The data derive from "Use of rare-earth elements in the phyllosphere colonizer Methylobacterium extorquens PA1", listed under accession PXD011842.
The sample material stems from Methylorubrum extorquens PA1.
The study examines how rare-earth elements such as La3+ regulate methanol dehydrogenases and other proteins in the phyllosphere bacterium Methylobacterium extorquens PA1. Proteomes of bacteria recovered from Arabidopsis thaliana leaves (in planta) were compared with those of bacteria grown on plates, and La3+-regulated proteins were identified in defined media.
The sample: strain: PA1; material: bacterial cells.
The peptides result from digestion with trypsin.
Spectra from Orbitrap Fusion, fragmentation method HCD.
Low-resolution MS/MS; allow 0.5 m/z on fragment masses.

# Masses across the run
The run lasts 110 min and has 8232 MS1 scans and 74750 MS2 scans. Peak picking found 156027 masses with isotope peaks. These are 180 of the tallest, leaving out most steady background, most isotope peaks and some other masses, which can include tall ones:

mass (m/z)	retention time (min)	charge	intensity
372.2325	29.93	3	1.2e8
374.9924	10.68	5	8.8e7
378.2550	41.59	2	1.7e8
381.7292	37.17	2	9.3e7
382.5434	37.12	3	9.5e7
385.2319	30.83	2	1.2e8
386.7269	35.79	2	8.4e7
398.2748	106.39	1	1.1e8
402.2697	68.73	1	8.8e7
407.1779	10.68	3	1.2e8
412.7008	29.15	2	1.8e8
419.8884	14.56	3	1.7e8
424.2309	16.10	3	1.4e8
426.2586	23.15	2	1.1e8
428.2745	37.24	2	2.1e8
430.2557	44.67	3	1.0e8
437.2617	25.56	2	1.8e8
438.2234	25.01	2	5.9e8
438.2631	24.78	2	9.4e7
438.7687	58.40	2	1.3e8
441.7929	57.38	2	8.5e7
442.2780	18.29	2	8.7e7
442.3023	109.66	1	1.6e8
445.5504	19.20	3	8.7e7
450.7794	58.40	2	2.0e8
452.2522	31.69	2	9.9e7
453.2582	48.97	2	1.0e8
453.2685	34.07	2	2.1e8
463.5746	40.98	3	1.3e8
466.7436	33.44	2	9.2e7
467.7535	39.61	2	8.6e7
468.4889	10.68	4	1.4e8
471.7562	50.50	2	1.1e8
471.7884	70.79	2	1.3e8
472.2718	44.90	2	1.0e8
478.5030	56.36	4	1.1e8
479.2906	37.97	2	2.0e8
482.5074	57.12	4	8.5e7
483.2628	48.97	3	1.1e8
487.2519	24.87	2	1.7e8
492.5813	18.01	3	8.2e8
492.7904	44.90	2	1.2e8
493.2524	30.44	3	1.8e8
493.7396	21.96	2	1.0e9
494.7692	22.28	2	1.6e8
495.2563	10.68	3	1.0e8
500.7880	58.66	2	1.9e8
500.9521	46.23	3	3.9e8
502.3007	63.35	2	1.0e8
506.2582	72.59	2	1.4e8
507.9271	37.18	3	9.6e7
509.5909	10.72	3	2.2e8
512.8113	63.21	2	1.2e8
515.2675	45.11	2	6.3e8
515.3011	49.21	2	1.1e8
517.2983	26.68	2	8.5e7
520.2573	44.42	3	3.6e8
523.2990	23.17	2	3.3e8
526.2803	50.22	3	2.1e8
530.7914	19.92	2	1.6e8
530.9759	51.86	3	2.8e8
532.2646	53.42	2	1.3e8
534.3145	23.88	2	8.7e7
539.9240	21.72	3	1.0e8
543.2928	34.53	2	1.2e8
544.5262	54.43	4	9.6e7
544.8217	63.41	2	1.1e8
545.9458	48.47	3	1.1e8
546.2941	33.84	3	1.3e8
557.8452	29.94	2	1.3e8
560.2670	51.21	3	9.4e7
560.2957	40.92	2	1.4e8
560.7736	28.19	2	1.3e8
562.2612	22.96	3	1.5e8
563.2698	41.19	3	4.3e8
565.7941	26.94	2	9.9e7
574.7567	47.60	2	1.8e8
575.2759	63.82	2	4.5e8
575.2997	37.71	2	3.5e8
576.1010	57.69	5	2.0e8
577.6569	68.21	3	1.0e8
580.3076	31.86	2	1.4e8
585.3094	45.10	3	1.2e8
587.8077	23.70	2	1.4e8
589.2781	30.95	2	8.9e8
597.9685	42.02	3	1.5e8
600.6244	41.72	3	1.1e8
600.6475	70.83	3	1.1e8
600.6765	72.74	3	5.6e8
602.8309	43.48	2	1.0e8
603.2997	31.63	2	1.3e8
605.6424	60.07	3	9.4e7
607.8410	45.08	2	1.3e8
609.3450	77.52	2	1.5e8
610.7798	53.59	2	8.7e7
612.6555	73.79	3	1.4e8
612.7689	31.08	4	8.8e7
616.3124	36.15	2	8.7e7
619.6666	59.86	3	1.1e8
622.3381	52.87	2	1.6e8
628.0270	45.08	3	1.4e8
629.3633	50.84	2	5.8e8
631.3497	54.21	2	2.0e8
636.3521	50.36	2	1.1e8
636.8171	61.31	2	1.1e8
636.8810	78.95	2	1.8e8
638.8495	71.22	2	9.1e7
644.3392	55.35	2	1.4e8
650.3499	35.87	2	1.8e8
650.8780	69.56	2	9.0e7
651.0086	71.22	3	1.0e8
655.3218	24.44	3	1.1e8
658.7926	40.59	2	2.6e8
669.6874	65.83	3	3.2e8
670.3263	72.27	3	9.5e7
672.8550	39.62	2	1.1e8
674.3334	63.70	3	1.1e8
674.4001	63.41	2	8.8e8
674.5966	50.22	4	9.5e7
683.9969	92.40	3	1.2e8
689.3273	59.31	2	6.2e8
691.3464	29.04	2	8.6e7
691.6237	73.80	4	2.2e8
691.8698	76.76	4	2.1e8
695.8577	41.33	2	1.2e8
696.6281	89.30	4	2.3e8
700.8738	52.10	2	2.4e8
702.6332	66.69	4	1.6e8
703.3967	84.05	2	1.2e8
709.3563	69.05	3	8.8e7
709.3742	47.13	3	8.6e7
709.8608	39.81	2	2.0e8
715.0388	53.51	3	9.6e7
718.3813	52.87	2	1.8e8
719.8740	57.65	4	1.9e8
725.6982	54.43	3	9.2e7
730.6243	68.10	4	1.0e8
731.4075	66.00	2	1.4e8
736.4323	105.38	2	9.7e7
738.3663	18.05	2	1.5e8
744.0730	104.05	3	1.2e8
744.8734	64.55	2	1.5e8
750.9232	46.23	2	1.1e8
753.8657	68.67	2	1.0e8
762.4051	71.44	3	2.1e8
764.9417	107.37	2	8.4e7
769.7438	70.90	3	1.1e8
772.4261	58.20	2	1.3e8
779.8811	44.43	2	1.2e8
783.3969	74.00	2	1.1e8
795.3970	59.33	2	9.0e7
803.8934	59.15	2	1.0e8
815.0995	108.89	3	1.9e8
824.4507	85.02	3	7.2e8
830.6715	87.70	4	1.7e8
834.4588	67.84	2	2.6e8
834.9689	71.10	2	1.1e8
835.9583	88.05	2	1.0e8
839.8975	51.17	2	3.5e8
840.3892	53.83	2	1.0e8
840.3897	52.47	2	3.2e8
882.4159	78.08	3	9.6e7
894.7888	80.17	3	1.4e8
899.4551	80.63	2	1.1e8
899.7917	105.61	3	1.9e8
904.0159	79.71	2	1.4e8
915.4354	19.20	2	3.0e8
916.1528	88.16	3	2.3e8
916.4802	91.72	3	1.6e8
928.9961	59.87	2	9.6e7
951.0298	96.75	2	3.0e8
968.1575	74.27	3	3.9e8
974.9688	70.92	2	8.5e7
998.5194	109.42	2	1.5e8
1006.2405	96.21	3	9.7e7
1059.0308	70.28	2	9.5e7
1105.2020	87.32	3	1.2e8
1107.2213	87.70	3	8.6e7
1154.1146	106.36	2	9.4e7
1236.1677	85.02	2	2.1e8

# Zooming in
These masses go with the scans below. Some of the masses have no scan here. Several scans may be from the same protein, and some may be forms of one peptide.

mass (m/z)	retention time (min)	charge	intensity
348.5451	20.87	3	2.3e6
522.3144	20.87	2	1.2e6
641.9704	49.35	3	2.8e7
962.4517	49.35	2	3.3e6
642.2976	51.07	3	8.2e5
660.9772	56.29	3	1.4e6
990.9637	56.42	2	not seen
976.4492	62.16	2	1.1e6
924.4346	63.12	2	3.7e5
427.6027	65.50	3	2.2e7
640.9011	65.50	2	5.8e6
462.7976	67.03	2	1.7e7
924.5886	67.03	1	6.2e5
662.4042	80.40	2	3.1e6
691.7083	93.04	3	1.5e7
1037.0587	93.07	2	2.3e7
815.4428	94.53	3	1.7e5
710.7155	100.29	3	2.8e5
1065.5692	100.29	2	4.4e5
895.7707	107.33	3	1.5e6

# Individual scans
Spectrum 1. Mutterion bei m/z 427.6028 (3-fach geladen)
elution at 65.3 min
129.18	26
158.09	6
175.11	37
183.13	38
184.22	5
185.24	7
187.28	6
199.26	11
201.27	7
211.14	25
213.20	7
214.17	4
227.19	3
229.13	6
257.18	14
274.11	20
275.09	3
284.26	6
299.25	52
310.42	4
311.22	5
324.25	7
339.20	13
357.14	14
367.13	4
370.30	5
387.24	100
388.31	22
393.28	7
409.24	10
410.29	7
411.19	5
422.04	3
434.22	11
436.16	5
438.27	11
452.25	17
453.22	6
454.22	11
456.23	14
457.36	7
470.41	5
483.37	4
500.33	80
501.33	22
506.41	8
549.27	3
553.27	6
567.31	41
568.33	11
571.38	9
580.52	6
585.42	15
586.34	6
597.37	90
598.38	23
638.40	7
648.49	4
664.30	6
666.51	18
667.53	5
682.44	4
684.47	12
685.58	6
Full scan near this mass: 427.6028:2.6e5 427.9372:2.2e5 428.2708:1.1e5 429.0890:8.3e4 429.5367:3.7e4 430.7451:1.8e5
First choice: EVKIDVPLIVR
Confidence in the match: high
From: Succinate--CoA ligase [ADP-forming] subunit beta (mtkA, A0A1S1P402, Methylorubrum extorquens)
Ions assigned: y(1) 175.11 | y(2) 274.11 | y(3) 387.24 | y(4) 500.33 | y(5) 597.37 | y(5)^2+ 299.25 | b(2) 229.13 | b(3) 357.14 | b(4) 470.41 | b(5) 585.42 | b(6) 684.47 | y(1)-NH3 158.09 | y(2)-NH3 257.18 | b(2)-H2O 211.14 | b(3)-H2O 339.20 | b(4)-H2O 452.25 | b(5)-H2O or y(10)-H2O^2+ 567.31 | y(3) 13C 388.31 | y(4) 13C 501.33 | b(5) 13C 586.34 | y(5) 13C 598.38 | b(6) 13C 685.58

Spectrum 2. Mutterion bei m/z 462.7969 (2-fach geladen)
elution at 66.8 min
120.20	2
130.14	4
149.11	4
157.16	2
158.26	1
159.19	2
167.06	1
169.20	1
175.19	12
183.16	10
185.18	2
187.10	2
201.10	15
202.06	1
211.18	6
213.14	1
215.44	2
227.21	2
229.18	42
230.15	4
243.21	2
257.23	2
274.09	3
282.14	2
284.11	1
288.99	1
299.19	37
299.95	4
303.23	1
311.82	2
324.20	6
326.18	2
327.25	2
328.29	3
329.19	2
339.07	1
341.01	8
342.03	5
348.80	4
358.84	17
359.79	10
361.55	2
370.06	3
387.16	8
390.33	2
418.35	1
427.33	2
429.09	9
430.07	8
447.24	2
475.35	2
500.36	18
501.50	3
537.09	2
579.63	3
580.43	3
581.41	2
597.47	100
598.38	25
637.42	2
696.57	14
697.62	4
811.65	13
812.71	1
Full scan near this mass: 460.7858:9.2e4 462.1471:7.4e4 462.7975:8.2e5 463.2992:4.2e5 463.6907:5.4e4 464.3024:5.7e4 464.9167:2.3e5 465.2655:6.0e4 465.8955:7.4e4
Compared with scan 1, this peptide measures about 356.21 Da lighter. The peaks in common include that scan's y(1), y(3), y(4), y(5) and y(5)^2+. Moved by the same mass: that scan's b(5) to 229.18 (b(2) here), b(6) to 328.29 (b(3) here).
First choice: IDVPLIVR
Confidence in the match: high
From: Succinate--CoA ligase [ADP-forming] subunit beta (mtkA, A0A1S1P402, Methylorubrum extorquens)
Ions assigned: y(1) 175.19 | y(3) 387.16 | y(4) 500.36 | y(5) 597.47 | y(5)^2+ 299.19 | y(6) 696.57 | y(6)^2+ 348.80 | y(7) 811.65 | b(2) 229.18 | b(3) 328.29 | y(5)-NH3 580.43 | b(2)-H2O 211.18 | a(2) 201.10 | y(4) 13C 501.50 | y(5) 13C 598.38 | y(6) 13C 697.62 | y(7) 13C 812.71

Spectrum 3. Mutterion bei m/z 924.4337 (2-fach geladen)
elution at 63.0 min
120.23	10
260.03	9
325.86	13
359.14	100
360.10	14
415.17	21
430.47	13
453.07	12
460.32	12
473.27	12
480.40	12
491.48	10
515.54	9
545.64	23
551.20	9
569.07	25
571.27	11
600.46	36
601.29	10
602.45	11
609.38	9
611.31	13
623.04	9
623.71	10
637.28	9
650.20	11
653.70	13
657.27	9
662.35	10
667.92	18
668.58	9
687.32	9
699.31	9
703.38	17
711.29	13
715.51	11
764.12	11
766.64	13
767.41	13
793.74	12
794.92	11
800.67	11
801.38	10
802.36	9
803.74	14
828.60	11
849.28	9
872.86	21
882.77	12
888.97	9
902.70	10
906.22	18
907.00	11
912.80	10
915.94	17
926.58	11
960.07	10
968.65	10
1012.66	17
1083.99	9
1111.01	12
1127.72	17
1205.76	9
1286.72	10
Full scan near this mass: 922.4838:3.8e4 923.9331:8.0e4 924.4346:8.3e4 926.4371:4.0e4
First choice: unassigned

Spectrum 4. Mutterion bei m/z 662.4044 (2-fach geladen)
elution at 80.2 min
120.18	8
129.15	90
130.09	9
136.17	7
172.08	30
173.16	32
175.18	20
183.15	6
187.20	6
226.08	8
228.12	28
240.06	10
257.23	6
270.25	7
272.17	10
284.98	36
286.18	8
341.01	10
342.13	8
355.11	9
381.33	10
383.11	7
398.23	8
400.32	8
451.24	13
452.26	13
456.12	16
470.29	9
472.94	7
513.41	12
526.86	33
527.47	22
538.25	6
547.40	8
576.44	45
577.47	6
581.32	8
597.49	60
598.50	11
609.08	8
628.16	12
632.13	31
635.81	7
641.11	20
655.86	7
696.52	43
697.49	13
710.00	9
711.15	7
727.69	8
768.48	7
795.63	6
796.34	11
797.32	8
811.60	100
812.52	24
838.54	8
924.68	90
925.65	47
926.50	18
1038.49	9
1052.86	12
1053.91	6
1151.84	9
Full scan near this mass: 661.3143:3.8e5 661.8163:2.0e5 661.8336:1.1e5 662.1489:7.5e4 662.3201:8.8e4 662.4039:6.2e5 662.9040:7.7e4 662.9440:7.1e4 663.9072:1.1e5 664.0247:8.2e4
Relative to scan 1, the neutral mass is about 43.01 Da heavier. Shared peaks include scan 1's y(1) and y(5). Shifted by that mass: scan 1's b(2) to 272.17, b(3) to 400.32, b(4) to 513.41.
First choice: (carb)-EVKIDVPLIVR
Confidence in the match: fairly high
From: Succinate--CoA ligase [ADP-forming] subunit beta (mtkA, A0A1S1P402, Methylorubrum extorquens)
Ions assigned: y(1) 175.18 | y(5) 597.49 | y(6) 696.52 | y(7) 811.60 | y(8) 924.68 | y(9) 1052.86 | y(9)^2+ 526.86 | y(10) 1151.84 | y(10)^2+ 576.44 | b(1) 173.16 | b(2) 272.17 | b(3) 400.32 | b(4) 513.41 | y(2)-NH3 257.23 | y(5) 13C 598.50 | y(6) 13C 697.49 | y(7) 13C 812.52 | y(8) 13C 925.65 | y(9) 13C 1053.91

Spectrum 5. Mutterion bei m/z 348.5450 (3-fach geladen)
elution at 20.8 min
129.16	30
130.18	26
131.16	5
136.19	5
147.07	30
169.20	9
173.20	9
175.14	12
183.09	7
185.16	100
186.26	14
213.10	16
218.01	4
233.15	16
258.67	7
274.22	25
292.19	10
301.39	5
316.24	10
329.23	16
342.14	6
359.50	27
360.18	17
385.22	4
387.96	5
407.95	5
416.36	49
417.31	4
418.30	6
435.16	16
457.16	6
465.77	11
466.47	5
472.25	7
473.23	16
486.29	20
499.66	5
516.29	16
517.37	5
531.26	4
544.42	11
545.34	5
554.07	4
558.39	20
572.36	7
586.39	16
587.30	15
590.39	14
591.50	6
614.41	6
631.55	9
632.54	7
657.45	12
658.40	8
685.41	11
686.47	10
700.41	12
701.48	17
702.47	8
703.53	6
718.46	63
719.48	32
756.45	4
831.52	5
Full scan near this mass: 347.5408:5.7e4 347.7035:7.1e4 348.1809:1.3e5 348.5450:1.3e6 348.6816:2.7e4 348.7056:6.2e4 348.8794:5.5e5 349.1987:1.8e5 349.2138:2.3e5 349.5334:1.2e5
First choice: LVLSDRNVK
Confidence in the match: high
From: Succinate--CoA ligase [ADP-forming] subunit beta (mtkA, A0A1S1P402, Methylorubrum extorquens)
Ions assigned: y(1) 147.07 | y(3) 360.18 | y(4) 516.29 | y(4)^2+ 258.67 | y(5)^2+ 316.24 | y(6) 718.46 | y(7) 831.52 | y(7)^2+ 416.36 | y(8)^2+ 465.77 | b(2) 213.10 | y(1)-H2O 129.16 | y(3)-H2O 342.14 | a(2) 185.16 | y(4) 13C 517.37 | y(6) 13C 719.48

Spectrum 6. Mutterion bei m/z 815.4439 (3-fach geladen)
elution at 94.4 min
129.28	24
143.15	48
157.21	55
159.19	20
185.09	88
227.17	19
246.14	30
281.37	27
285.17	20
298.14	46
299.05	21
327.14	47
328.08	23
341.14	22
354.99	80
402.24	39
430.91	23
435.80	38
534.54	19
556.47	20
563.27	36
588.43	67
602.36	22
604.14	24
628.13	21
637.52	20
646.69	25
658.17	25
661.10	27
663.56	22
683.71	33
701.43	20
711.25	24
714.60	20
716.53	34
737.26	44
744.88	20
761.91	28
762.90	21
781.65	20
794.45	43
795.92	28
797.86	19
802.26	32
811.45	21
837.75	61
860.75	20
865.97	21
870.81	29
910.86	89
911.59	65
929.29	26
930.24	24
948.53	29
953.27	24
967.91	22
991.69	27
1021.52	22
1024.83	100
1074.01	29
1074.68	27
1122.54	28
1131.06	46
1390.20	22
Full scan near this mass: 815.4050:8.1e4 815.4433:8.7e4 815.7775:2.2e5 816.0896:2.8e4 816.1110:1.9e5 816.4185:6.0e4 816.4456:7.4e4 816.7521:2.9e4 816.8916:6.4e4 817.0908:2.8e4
First choice: AILVNIFAGINRC(cam)DWVAEGVVK
Confidence in the match: high
From: Succinate--CoA ligase [ADP-forming] subunit beta (mtkA, A0A1S1P402, Methylorubrum extorquens)
Ions assigned: y(2) 246.14 | y(4) 402.24 | y(6) 602.36 | y(7) 701.43 | y(14)^2+ 802.26 | y(15)^2+ 837.75 | y(16)^2+ 910.86 | y(17)^2+ 967.91 | y(18)^2+ 1024.83 | y(18)^3+ 683.71 | y(19)^2+ 1074.01 | y(20)^2+ 1131.06 | b(2) 185.09 | b(3) 298.14 | y(3)-H2O 327.14 | b(17)-H2O^2+ 948.53 | a(2) 157.21 | y(19)^3+ or y(12)^2+ 716.53 | imm(W) 159.19

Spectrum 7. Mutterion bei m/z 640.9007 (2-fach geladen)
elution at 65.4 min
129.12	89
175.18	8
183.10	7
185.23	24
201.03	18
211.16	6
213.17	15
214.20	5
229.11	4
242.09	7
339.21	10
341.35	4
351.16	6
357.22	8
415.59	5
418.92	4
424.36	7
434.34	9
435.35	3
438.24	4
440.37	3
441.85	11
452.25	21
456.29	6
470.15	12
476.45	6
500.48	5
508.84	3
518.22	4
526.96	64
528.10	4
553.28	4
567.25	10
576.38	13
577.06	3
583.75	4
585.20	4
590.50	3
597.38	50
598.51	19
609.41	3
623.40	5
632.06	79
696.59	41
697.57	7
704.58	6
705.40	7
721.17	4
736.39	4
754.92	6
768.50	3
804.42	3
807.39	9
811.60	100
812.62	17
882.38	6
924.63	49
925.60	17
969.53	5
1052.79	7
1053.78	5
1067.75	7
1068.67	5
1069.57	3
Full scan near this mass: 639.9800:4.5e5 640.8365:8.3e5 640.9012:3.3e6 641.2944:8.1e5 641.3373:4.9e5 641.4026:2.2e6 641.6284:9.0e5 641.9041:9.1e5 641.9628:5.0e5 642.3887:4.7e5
The same neutral mass as scan 1, at another charge and at about the same time. The peaks in common include scan 1's b(2), b(3), b(4), y(1), y(4) and y(5).
First choice: EVKIDVPLIVR
Confidence in the match: high
From: Succinate--CoA ligase [ADP-forming] subunit beta (mtkA, A0A1S1P402, Methylorubrum extorquens)
Ions assigned: y(1) 175.18 | y(4) 500.48 | y(5) 597.38 | y(6) 696.59 | y(7) 811.60 | y(8) 924.63 | y(9) 1052.79 | y(9)^2+ 526.96 | y(10)^2+ 576.38 | b(2) 229.11 | b(3) 357.22 | b(4) 470.15 | b(2)-H2O 211.16 | b(3)-H2O 339.21 | b(4)-H2O 452.25 | b(5)-H2O 567.25 | a(2) 201.03 | precursor-H2O^2+ 632.06 | y(5) 13C 598.51 | y(6) 13C 697.57 | y(7) 13C 812.62 | y(8) 13C 925.60 | y(9) 13C 1053.78

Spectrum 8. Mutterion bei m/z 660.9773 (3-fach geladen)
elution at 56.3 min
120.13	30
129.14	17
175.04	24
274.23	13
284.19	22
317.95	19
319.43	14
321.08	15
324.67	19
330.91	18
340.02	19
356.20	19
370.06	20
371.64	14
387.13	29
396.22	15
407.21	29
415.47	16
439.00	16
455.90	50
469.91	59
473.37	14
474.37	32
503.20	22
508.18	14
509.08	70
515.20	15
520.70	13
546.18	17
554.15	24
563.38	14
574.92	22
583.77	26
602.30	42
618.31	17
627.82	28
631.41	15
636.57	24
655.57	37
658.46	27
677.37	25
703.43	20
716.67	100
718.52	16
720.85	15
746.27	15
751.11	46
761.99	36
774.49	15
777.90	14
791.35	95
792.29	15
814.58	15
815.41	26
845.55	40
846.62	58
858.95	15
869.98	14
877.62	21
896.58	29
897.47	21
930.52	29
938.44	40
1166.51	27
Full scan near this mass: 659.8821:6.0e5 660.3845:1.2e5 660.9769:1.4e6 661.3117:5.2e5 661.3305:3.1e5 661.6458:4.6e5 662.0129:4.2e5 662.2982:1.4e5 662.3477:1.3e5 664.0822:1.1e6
First choice: (cam)-HAGGEPANFLDVGGGASPDR
Confidence in the match: low
From: Succinate--CoA ligase [ADP-forming] subunit beta (mtkA, A0A1S1P402, Methylorubrum extorquens), if the peptide is right
Ions assigned: y(1) 175.04 | y(3) 387.13 | y(4) 474.37 | y(6) 602.30 | y(9) 815.41 | y(10) 930.52 | b(5) 509.08 | b(7) 677.37 | b(8) 791.35 | b(8)^2+ 396.22 | b(9) 938.44 | b(9)^2+ 469.91 | b(11) 1166.51 | b(11)^2+ 583.77 | b(18)^2+ 846.62 | b(11)-H2O^2+ 574.92 | imm(F) 120.13 | b(8) 13C 792.29

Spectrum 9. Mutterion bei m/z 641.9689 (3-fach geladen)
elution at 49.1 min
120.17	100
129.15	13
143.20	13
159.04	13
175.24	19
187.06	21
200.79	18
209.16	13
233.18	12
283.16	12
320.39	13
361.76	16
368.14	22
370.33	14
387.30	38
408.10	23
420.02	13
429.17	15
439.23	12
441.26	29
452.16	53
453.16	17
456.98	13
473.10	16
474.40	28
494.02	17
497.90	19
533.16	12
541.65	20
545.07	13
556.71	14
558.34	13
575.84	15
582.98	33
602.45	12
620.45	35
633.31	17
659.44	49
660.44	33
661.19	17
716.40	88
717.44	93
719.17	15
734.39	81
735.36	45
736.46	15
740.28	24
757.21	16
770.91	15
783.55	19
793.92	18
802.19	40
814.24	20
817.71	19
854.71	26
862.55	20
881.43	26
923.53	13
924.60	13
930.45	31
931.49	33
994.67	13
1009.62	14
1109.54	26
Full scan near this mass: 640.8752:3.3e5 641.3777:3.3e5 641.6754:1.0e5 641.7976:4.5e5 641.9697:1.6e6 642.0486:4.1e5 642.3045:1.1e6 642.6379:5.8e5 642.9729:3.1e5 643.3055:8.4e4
First choice: HAGGEPANFLDVGGGASPDR
Confidence in the match: high
From: Succinate--CoA ligase [ADP-forming] subunit beta (mtkA, A0A1S1P402, Methylorubrum extorquens)
Ions assigned: y(1) 175.24 | y(3) 387.30 | y(4) 474.40 | y(7) 659.44 | y(8) 716.40 | y(10) 930.45 | b(2) 209.16 | b(5) 452.16 | b(7) 620.45 | b(8) 734.39 | b(9) 881.43 | b(9)^2+ 441.26 | b(10) 994.67 | b(10)^2+ 497.90 | b(11) 1109.54 | b(13)^2+ 633.31 | imm(F) 120.17 | b(5) 13C 453.16 | b(8) 13C 735.36

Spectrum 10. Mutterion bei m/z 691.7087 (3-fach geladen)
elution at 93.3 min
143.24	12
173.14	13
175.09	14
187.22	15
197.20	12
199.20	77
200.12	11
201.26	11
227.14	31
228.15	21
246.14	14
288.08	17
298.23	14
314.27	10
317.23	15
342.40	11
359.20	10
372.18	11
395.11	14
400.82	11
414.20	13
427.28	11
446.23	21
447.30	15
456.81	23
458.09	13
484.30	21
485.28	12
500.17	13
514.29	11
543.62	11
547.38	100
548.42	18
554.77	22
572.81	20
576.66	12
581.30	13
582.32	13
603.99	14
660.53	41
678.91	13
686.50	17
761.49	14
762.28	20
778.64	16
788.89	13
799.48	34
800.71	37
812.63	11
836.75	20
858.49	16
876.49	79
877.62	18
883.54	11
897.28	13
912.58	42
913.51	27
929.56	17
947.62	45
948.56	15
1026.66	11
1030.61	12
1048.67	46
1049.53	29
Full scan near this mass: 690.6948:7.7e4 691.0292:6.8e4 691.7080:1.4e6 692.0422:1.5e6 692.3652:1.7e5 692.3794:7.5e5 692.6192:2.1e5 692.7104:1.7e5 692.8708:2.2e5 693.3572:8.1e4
First choice: ILAESGLDLITADTLTEAAR
Confidence in the match: high
From: Succinate--CoA ligase [ADP-forming] subunit beta (mtkA, A0A1S1P402, Methylorubrum extorquens)
Ions assigned: y(1) 175.09 | y(2) 246.14 | y(3) 317.23 | y(4) 446.23 | y(5) 547.38 | y(6) 660.53 | y(7) 761.49 | y(8) 876.49 | y(9) 947.62 | y(10) 1048.67 | y(11)^2+ 581.30 | b(2) 227.14 | b(3) 298.23 | b(4) 427.28 | b(5) 514.29 | b(8) 799.48 | b(9) 912.58 | y(8)-H2O 858.49 | y(9)-H2O 929.56 | a(2) 199.20 | y(5) 13C 548.42 | y(8) 13C 877.62 | b(9) 13C 913.51 | y(9) 13C 948.56 | y(10) 13C 1049.53

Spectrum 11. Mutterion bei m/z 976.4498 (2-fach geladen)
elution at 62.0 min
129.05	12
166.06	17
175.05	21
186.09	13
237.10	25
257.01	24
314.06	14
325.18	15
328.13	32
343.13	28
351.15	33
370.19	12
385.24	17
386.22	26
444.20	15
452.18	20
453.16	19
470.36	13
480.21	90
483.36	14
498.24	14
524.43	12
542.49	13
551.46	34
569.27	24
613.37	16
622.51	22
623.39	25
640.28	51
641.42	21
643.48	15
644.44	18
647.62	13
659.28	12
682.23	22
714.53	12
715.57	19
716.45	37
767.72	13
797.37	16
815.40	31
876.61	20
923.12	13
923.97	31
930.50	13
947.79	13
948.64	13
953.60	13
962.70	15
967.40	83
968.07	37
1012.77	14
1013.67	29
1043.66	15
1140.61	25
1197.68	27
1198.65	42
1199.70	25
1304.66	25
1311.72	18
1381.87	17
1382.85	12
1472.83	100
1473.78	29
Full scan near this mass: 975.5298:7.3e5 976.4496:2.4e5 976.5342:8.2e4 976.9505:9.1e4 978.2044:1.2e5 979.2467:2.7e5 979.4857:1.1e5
Against scan 9, the neutral mass is about 28.00 Da heavier. The peaks in common include that scan's y(1), y(7), y(8) and y(10). Shifted by that mass: that scan's b(2) to 237.10, b(5) to 480.21.
First choice: (fo)-HAGGEPANFLDVGGGASPDR
Confidence in the match: fairly high
From: Succinate--CoA ligase [ADP-forming] subunit beta (mtkA, A0A1S1P402, Methylorubrum extorquens)
Ions assigned: y(1) 175.05 | y(7) 659.28 | y(8) 716.45 | y(9) 815.40 | y(10) 930.50 | y(11) 1043.66 | y(13) 1304.66 | y(15) 1472.83 | b(1) 166.06 | b(2) 237.10 | b(4) 351.15 | b(5) 480.21 | b(11)^2+ 569.27 | y(3)-NH3 370.19 | y(9)-H2O 797.37 | a(5) 452.18 | precursor-H2O^2+ 967.40 | y(15) 13C 1473.78

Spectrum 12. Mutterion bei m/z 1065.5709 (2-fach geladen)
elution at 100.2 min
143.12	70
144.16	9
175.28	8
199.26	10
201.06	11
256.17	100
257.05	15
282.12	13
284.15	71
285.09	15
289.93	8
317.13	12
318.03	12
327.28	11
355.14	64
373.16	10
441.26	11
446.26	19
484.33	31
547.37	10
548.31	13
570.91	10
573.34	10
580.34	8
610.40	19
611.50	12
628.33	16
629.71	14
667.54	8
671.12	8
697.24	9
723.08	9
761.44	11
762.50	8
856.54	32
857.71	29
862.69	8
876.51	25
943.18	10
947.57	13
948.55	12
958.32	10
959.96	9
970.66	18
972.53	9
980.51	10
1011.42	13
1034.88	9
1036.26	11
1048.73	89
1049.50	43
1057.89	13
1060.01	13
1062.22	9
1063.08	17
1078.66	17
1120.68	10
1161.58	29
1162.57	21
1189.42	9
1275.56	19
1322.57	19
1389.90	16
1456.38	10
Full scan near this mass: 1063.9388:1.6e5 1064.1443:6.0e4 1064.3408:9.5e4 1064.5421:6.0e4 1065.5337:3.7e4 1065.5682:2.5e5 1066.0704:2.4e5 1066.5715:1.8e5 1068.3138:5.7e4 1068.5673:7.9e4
Against scan 10, the neutral mass is about 57.02 Da heavier. Shared peaks include that scan's y(1), y(3), y(4), y(5), y(7), y(8), y(9) and y(10). Shifted by that mass: scan 10's b(2) to 284.15, b(3) to 355.14, b(4) to 484.33, b(8) to 856.54.
First choice: (cam)-ILAESGLDLITADTLTEAAR
Confidence in the match: fairly high
From: Succinate--CoA ligase [ADP-forming] subunit beta (mtkA, A0A1S1P402, Methylorubrum extorquens)
Ions assigned: y(1) 175.28 | y(3) 317.13 | y(4) 446.26 | y(5) 547.37 | y(7) 761.44 | y(8) 876.51 | y(9) 947.57 | y(10) 1048.73 | y(11) 1161.58 | y(13) 1389.90 | y(19)^2+ 980.51 | b(2) 284.15 | b(3) 355.14 | b(4) 484.33 | b(6) 628.33 | b(8) 856.54 | b(6)-H2O 610.40 | a(1) 143.12 | a(2) 256.17 | a(3) 327.28 | y(11) 13C 1162.57

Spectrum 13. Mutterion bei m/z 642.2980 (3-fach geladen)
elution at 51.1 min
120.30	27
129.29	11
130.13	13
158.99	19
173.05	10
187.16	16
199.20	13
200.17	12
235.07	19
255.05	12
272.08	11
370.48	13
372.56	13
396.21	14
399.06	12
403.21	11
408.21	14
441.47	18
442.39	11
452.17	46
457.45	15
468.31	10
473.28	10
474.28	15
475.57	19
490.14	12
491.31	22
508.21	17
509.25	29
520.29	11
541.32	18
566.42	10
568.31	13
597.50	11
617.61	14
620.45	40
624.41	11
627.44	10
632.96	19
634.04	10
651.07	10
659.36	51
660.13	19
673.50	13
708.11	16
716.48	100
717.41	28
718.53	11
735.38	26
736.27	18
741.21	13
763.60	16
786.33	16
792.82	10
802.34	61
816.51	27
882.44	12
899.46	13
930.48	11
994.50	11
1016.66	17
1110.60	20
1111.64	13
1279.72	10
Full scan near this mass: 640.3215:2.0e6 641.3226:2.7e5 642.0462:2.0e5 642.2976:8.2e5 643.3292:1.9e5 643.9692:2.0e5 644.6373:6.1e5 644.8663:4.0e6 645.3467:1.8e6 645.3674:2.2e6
Compared with scan 9, this peptide measures about 0.99 Da heavier. Shared peaks include scan 9's b(5), b(7), y(4), y(7), y(8) and y(10).
First choice: HAGGEPAN(deam)FLDVGGGASPDR
Confidence in the match: high
From: Succinate--CoA ligase [ADP-forming] subunit beta (mtkA, A0A1S1P402, Methylorubrum extorquens)
Ions assigned: y(4) 474.28 | y(7) 659.36 | y(8) 716.48 | y(10) 930.48 | y(16)^2+ 802.34 | b(5) 452.17 | b(7) 620.45 | b(8) 735.38 | b(9) 882.44 | b(11) 1110.60 | imm(F) 120.30 | y(8) 13C 717.41 | b(11) 13C 1111.64

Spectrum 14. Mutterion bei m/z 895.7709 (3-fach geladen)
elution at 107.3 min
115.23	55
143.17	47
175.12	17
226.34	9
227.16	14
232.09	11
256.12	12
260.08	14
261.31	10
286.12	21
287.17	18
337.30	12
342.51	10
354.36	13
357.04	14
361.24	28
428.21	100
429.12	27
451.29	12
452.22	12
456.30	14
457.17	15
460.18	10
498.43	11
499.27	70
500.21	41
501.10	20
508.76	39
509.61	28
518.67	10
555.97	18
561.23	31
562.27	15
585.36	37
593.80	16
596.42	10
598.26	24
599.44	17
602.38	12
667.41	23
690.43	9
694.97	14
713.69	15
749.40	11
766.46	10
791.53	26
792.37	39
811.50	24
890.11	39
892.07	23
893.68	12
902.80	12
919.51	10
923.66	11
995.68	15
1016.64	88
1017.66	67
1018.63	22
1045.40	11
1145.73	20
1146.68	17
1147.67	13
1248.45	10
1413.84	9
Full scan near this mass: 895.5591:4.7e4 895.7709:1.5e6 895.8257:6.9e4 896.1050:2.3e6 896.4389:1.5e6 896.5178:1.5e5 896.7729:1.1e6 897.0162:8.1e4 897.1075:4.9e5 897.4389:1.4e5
First choice: unidentified

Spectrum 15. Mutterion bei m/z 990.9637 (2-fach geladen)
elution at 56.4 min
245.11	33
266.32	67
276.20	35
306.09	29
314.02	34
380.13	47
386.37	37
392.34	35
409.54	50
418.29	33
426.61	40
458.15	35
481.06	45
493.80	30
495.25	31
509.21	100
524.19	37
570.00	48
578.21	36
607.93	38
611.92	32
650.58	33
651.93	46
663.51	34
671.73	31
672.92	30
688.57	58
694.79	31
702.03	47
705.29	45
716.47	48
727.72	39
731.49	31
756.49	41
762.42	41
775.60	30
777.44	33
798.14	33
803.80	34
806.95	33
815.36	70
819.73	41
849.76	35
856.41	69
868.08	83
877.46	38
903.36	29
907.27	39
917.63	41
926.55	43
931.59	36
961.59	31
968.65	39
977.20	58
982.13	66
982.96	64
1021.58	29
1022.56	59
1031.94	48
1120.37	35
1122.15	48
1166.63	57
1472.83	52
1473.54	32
First choice: (cam)-HAGGEPANFLDVGGGASPDR
Confidence in the match: very low
From: Succinate--CoA ligase [ADP-forming] subunit beta (mtkA, A0A1S1P402, Methylorubrum extorquens), if the peptide is right
Ions assigned: y(8) 716.47 | y(9) 815.36 | y(14)^2+ 688.57 | y(15) 1472.83 | b(2) 266.32 | b(4) 380.13 | b(5) 509.21 | b(11) 1166.63 | b(3)-NH3 306.09 | precursor-H2O^2+ 982.13

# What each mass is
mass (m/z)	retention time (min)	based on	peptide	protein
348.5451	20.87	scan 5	LVLSDRNVK	mtkA
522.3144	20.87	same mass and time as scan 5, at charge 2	LVLSDRNVK	mtkA
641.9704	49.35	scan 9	HAGGEPANFLDVGGGASPDR	mtkA
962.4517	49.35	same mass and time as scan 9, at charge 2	HAGGEPANFLDVGGGASPDR	mtkA
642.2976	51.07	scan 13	HAGGEPAN(deam)FLDVGGGASPDR	mtkA
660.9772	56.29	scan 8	(cam)-HAGGEPANFLDVGGGASPDR (uncertain)	mtkA, if the peptide is right
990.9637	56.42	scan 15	(cam)-HAGGEPANFLDVGGGASPDR (only a guess)	mtkA, if the peptide is right
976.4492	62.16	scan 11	(fo)-HAGGEPANFLDVGGGASPDR	mtkA
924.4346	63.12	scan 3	unlabelled	-
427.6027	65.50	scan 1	EVKIDVPLIVR	mtkA
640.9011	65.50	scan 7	EVKIDVPLIVR	mtkA
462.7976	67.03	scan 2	IDVPLIVR	mtkA
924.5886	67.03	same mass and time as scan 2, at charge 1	IDVPLIVR	mtkA
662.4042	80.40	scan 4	(carb)-EVKIDVPLIVR	mtkA
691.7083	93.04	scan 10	ILAESGLDLITADTLTEAAR	mtkA
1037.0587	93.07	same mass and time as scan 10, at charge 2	ILAESGLDLITADTLTEAAR	mtkA
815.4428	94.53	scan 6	AILVNIFAGINRC(cam)DWVAEGVVK	mtkA
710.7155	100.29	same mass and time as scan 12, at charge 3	(cam)-ILAESGLDLITADTLTEAAR	mtkA
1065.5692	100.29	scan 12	(cam)-ILAESGLDLITADTLTEAAR	mtkA
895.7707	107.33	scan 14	unlabelled	-

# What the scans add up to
- Scans 1, 2, 4, 5, 6, 7, 9, 10, 11, 12 and 13: 6 peptides of Succinate--CoA ligase [ADP-forming] subunit beta (mtkA, A0A1S1P402, Methylorubrum extorquens). These scans cover residues 278-297, 304-334, 338-348 and 360-379 of its 390 residues. Scans 8 and 15 may belong here too.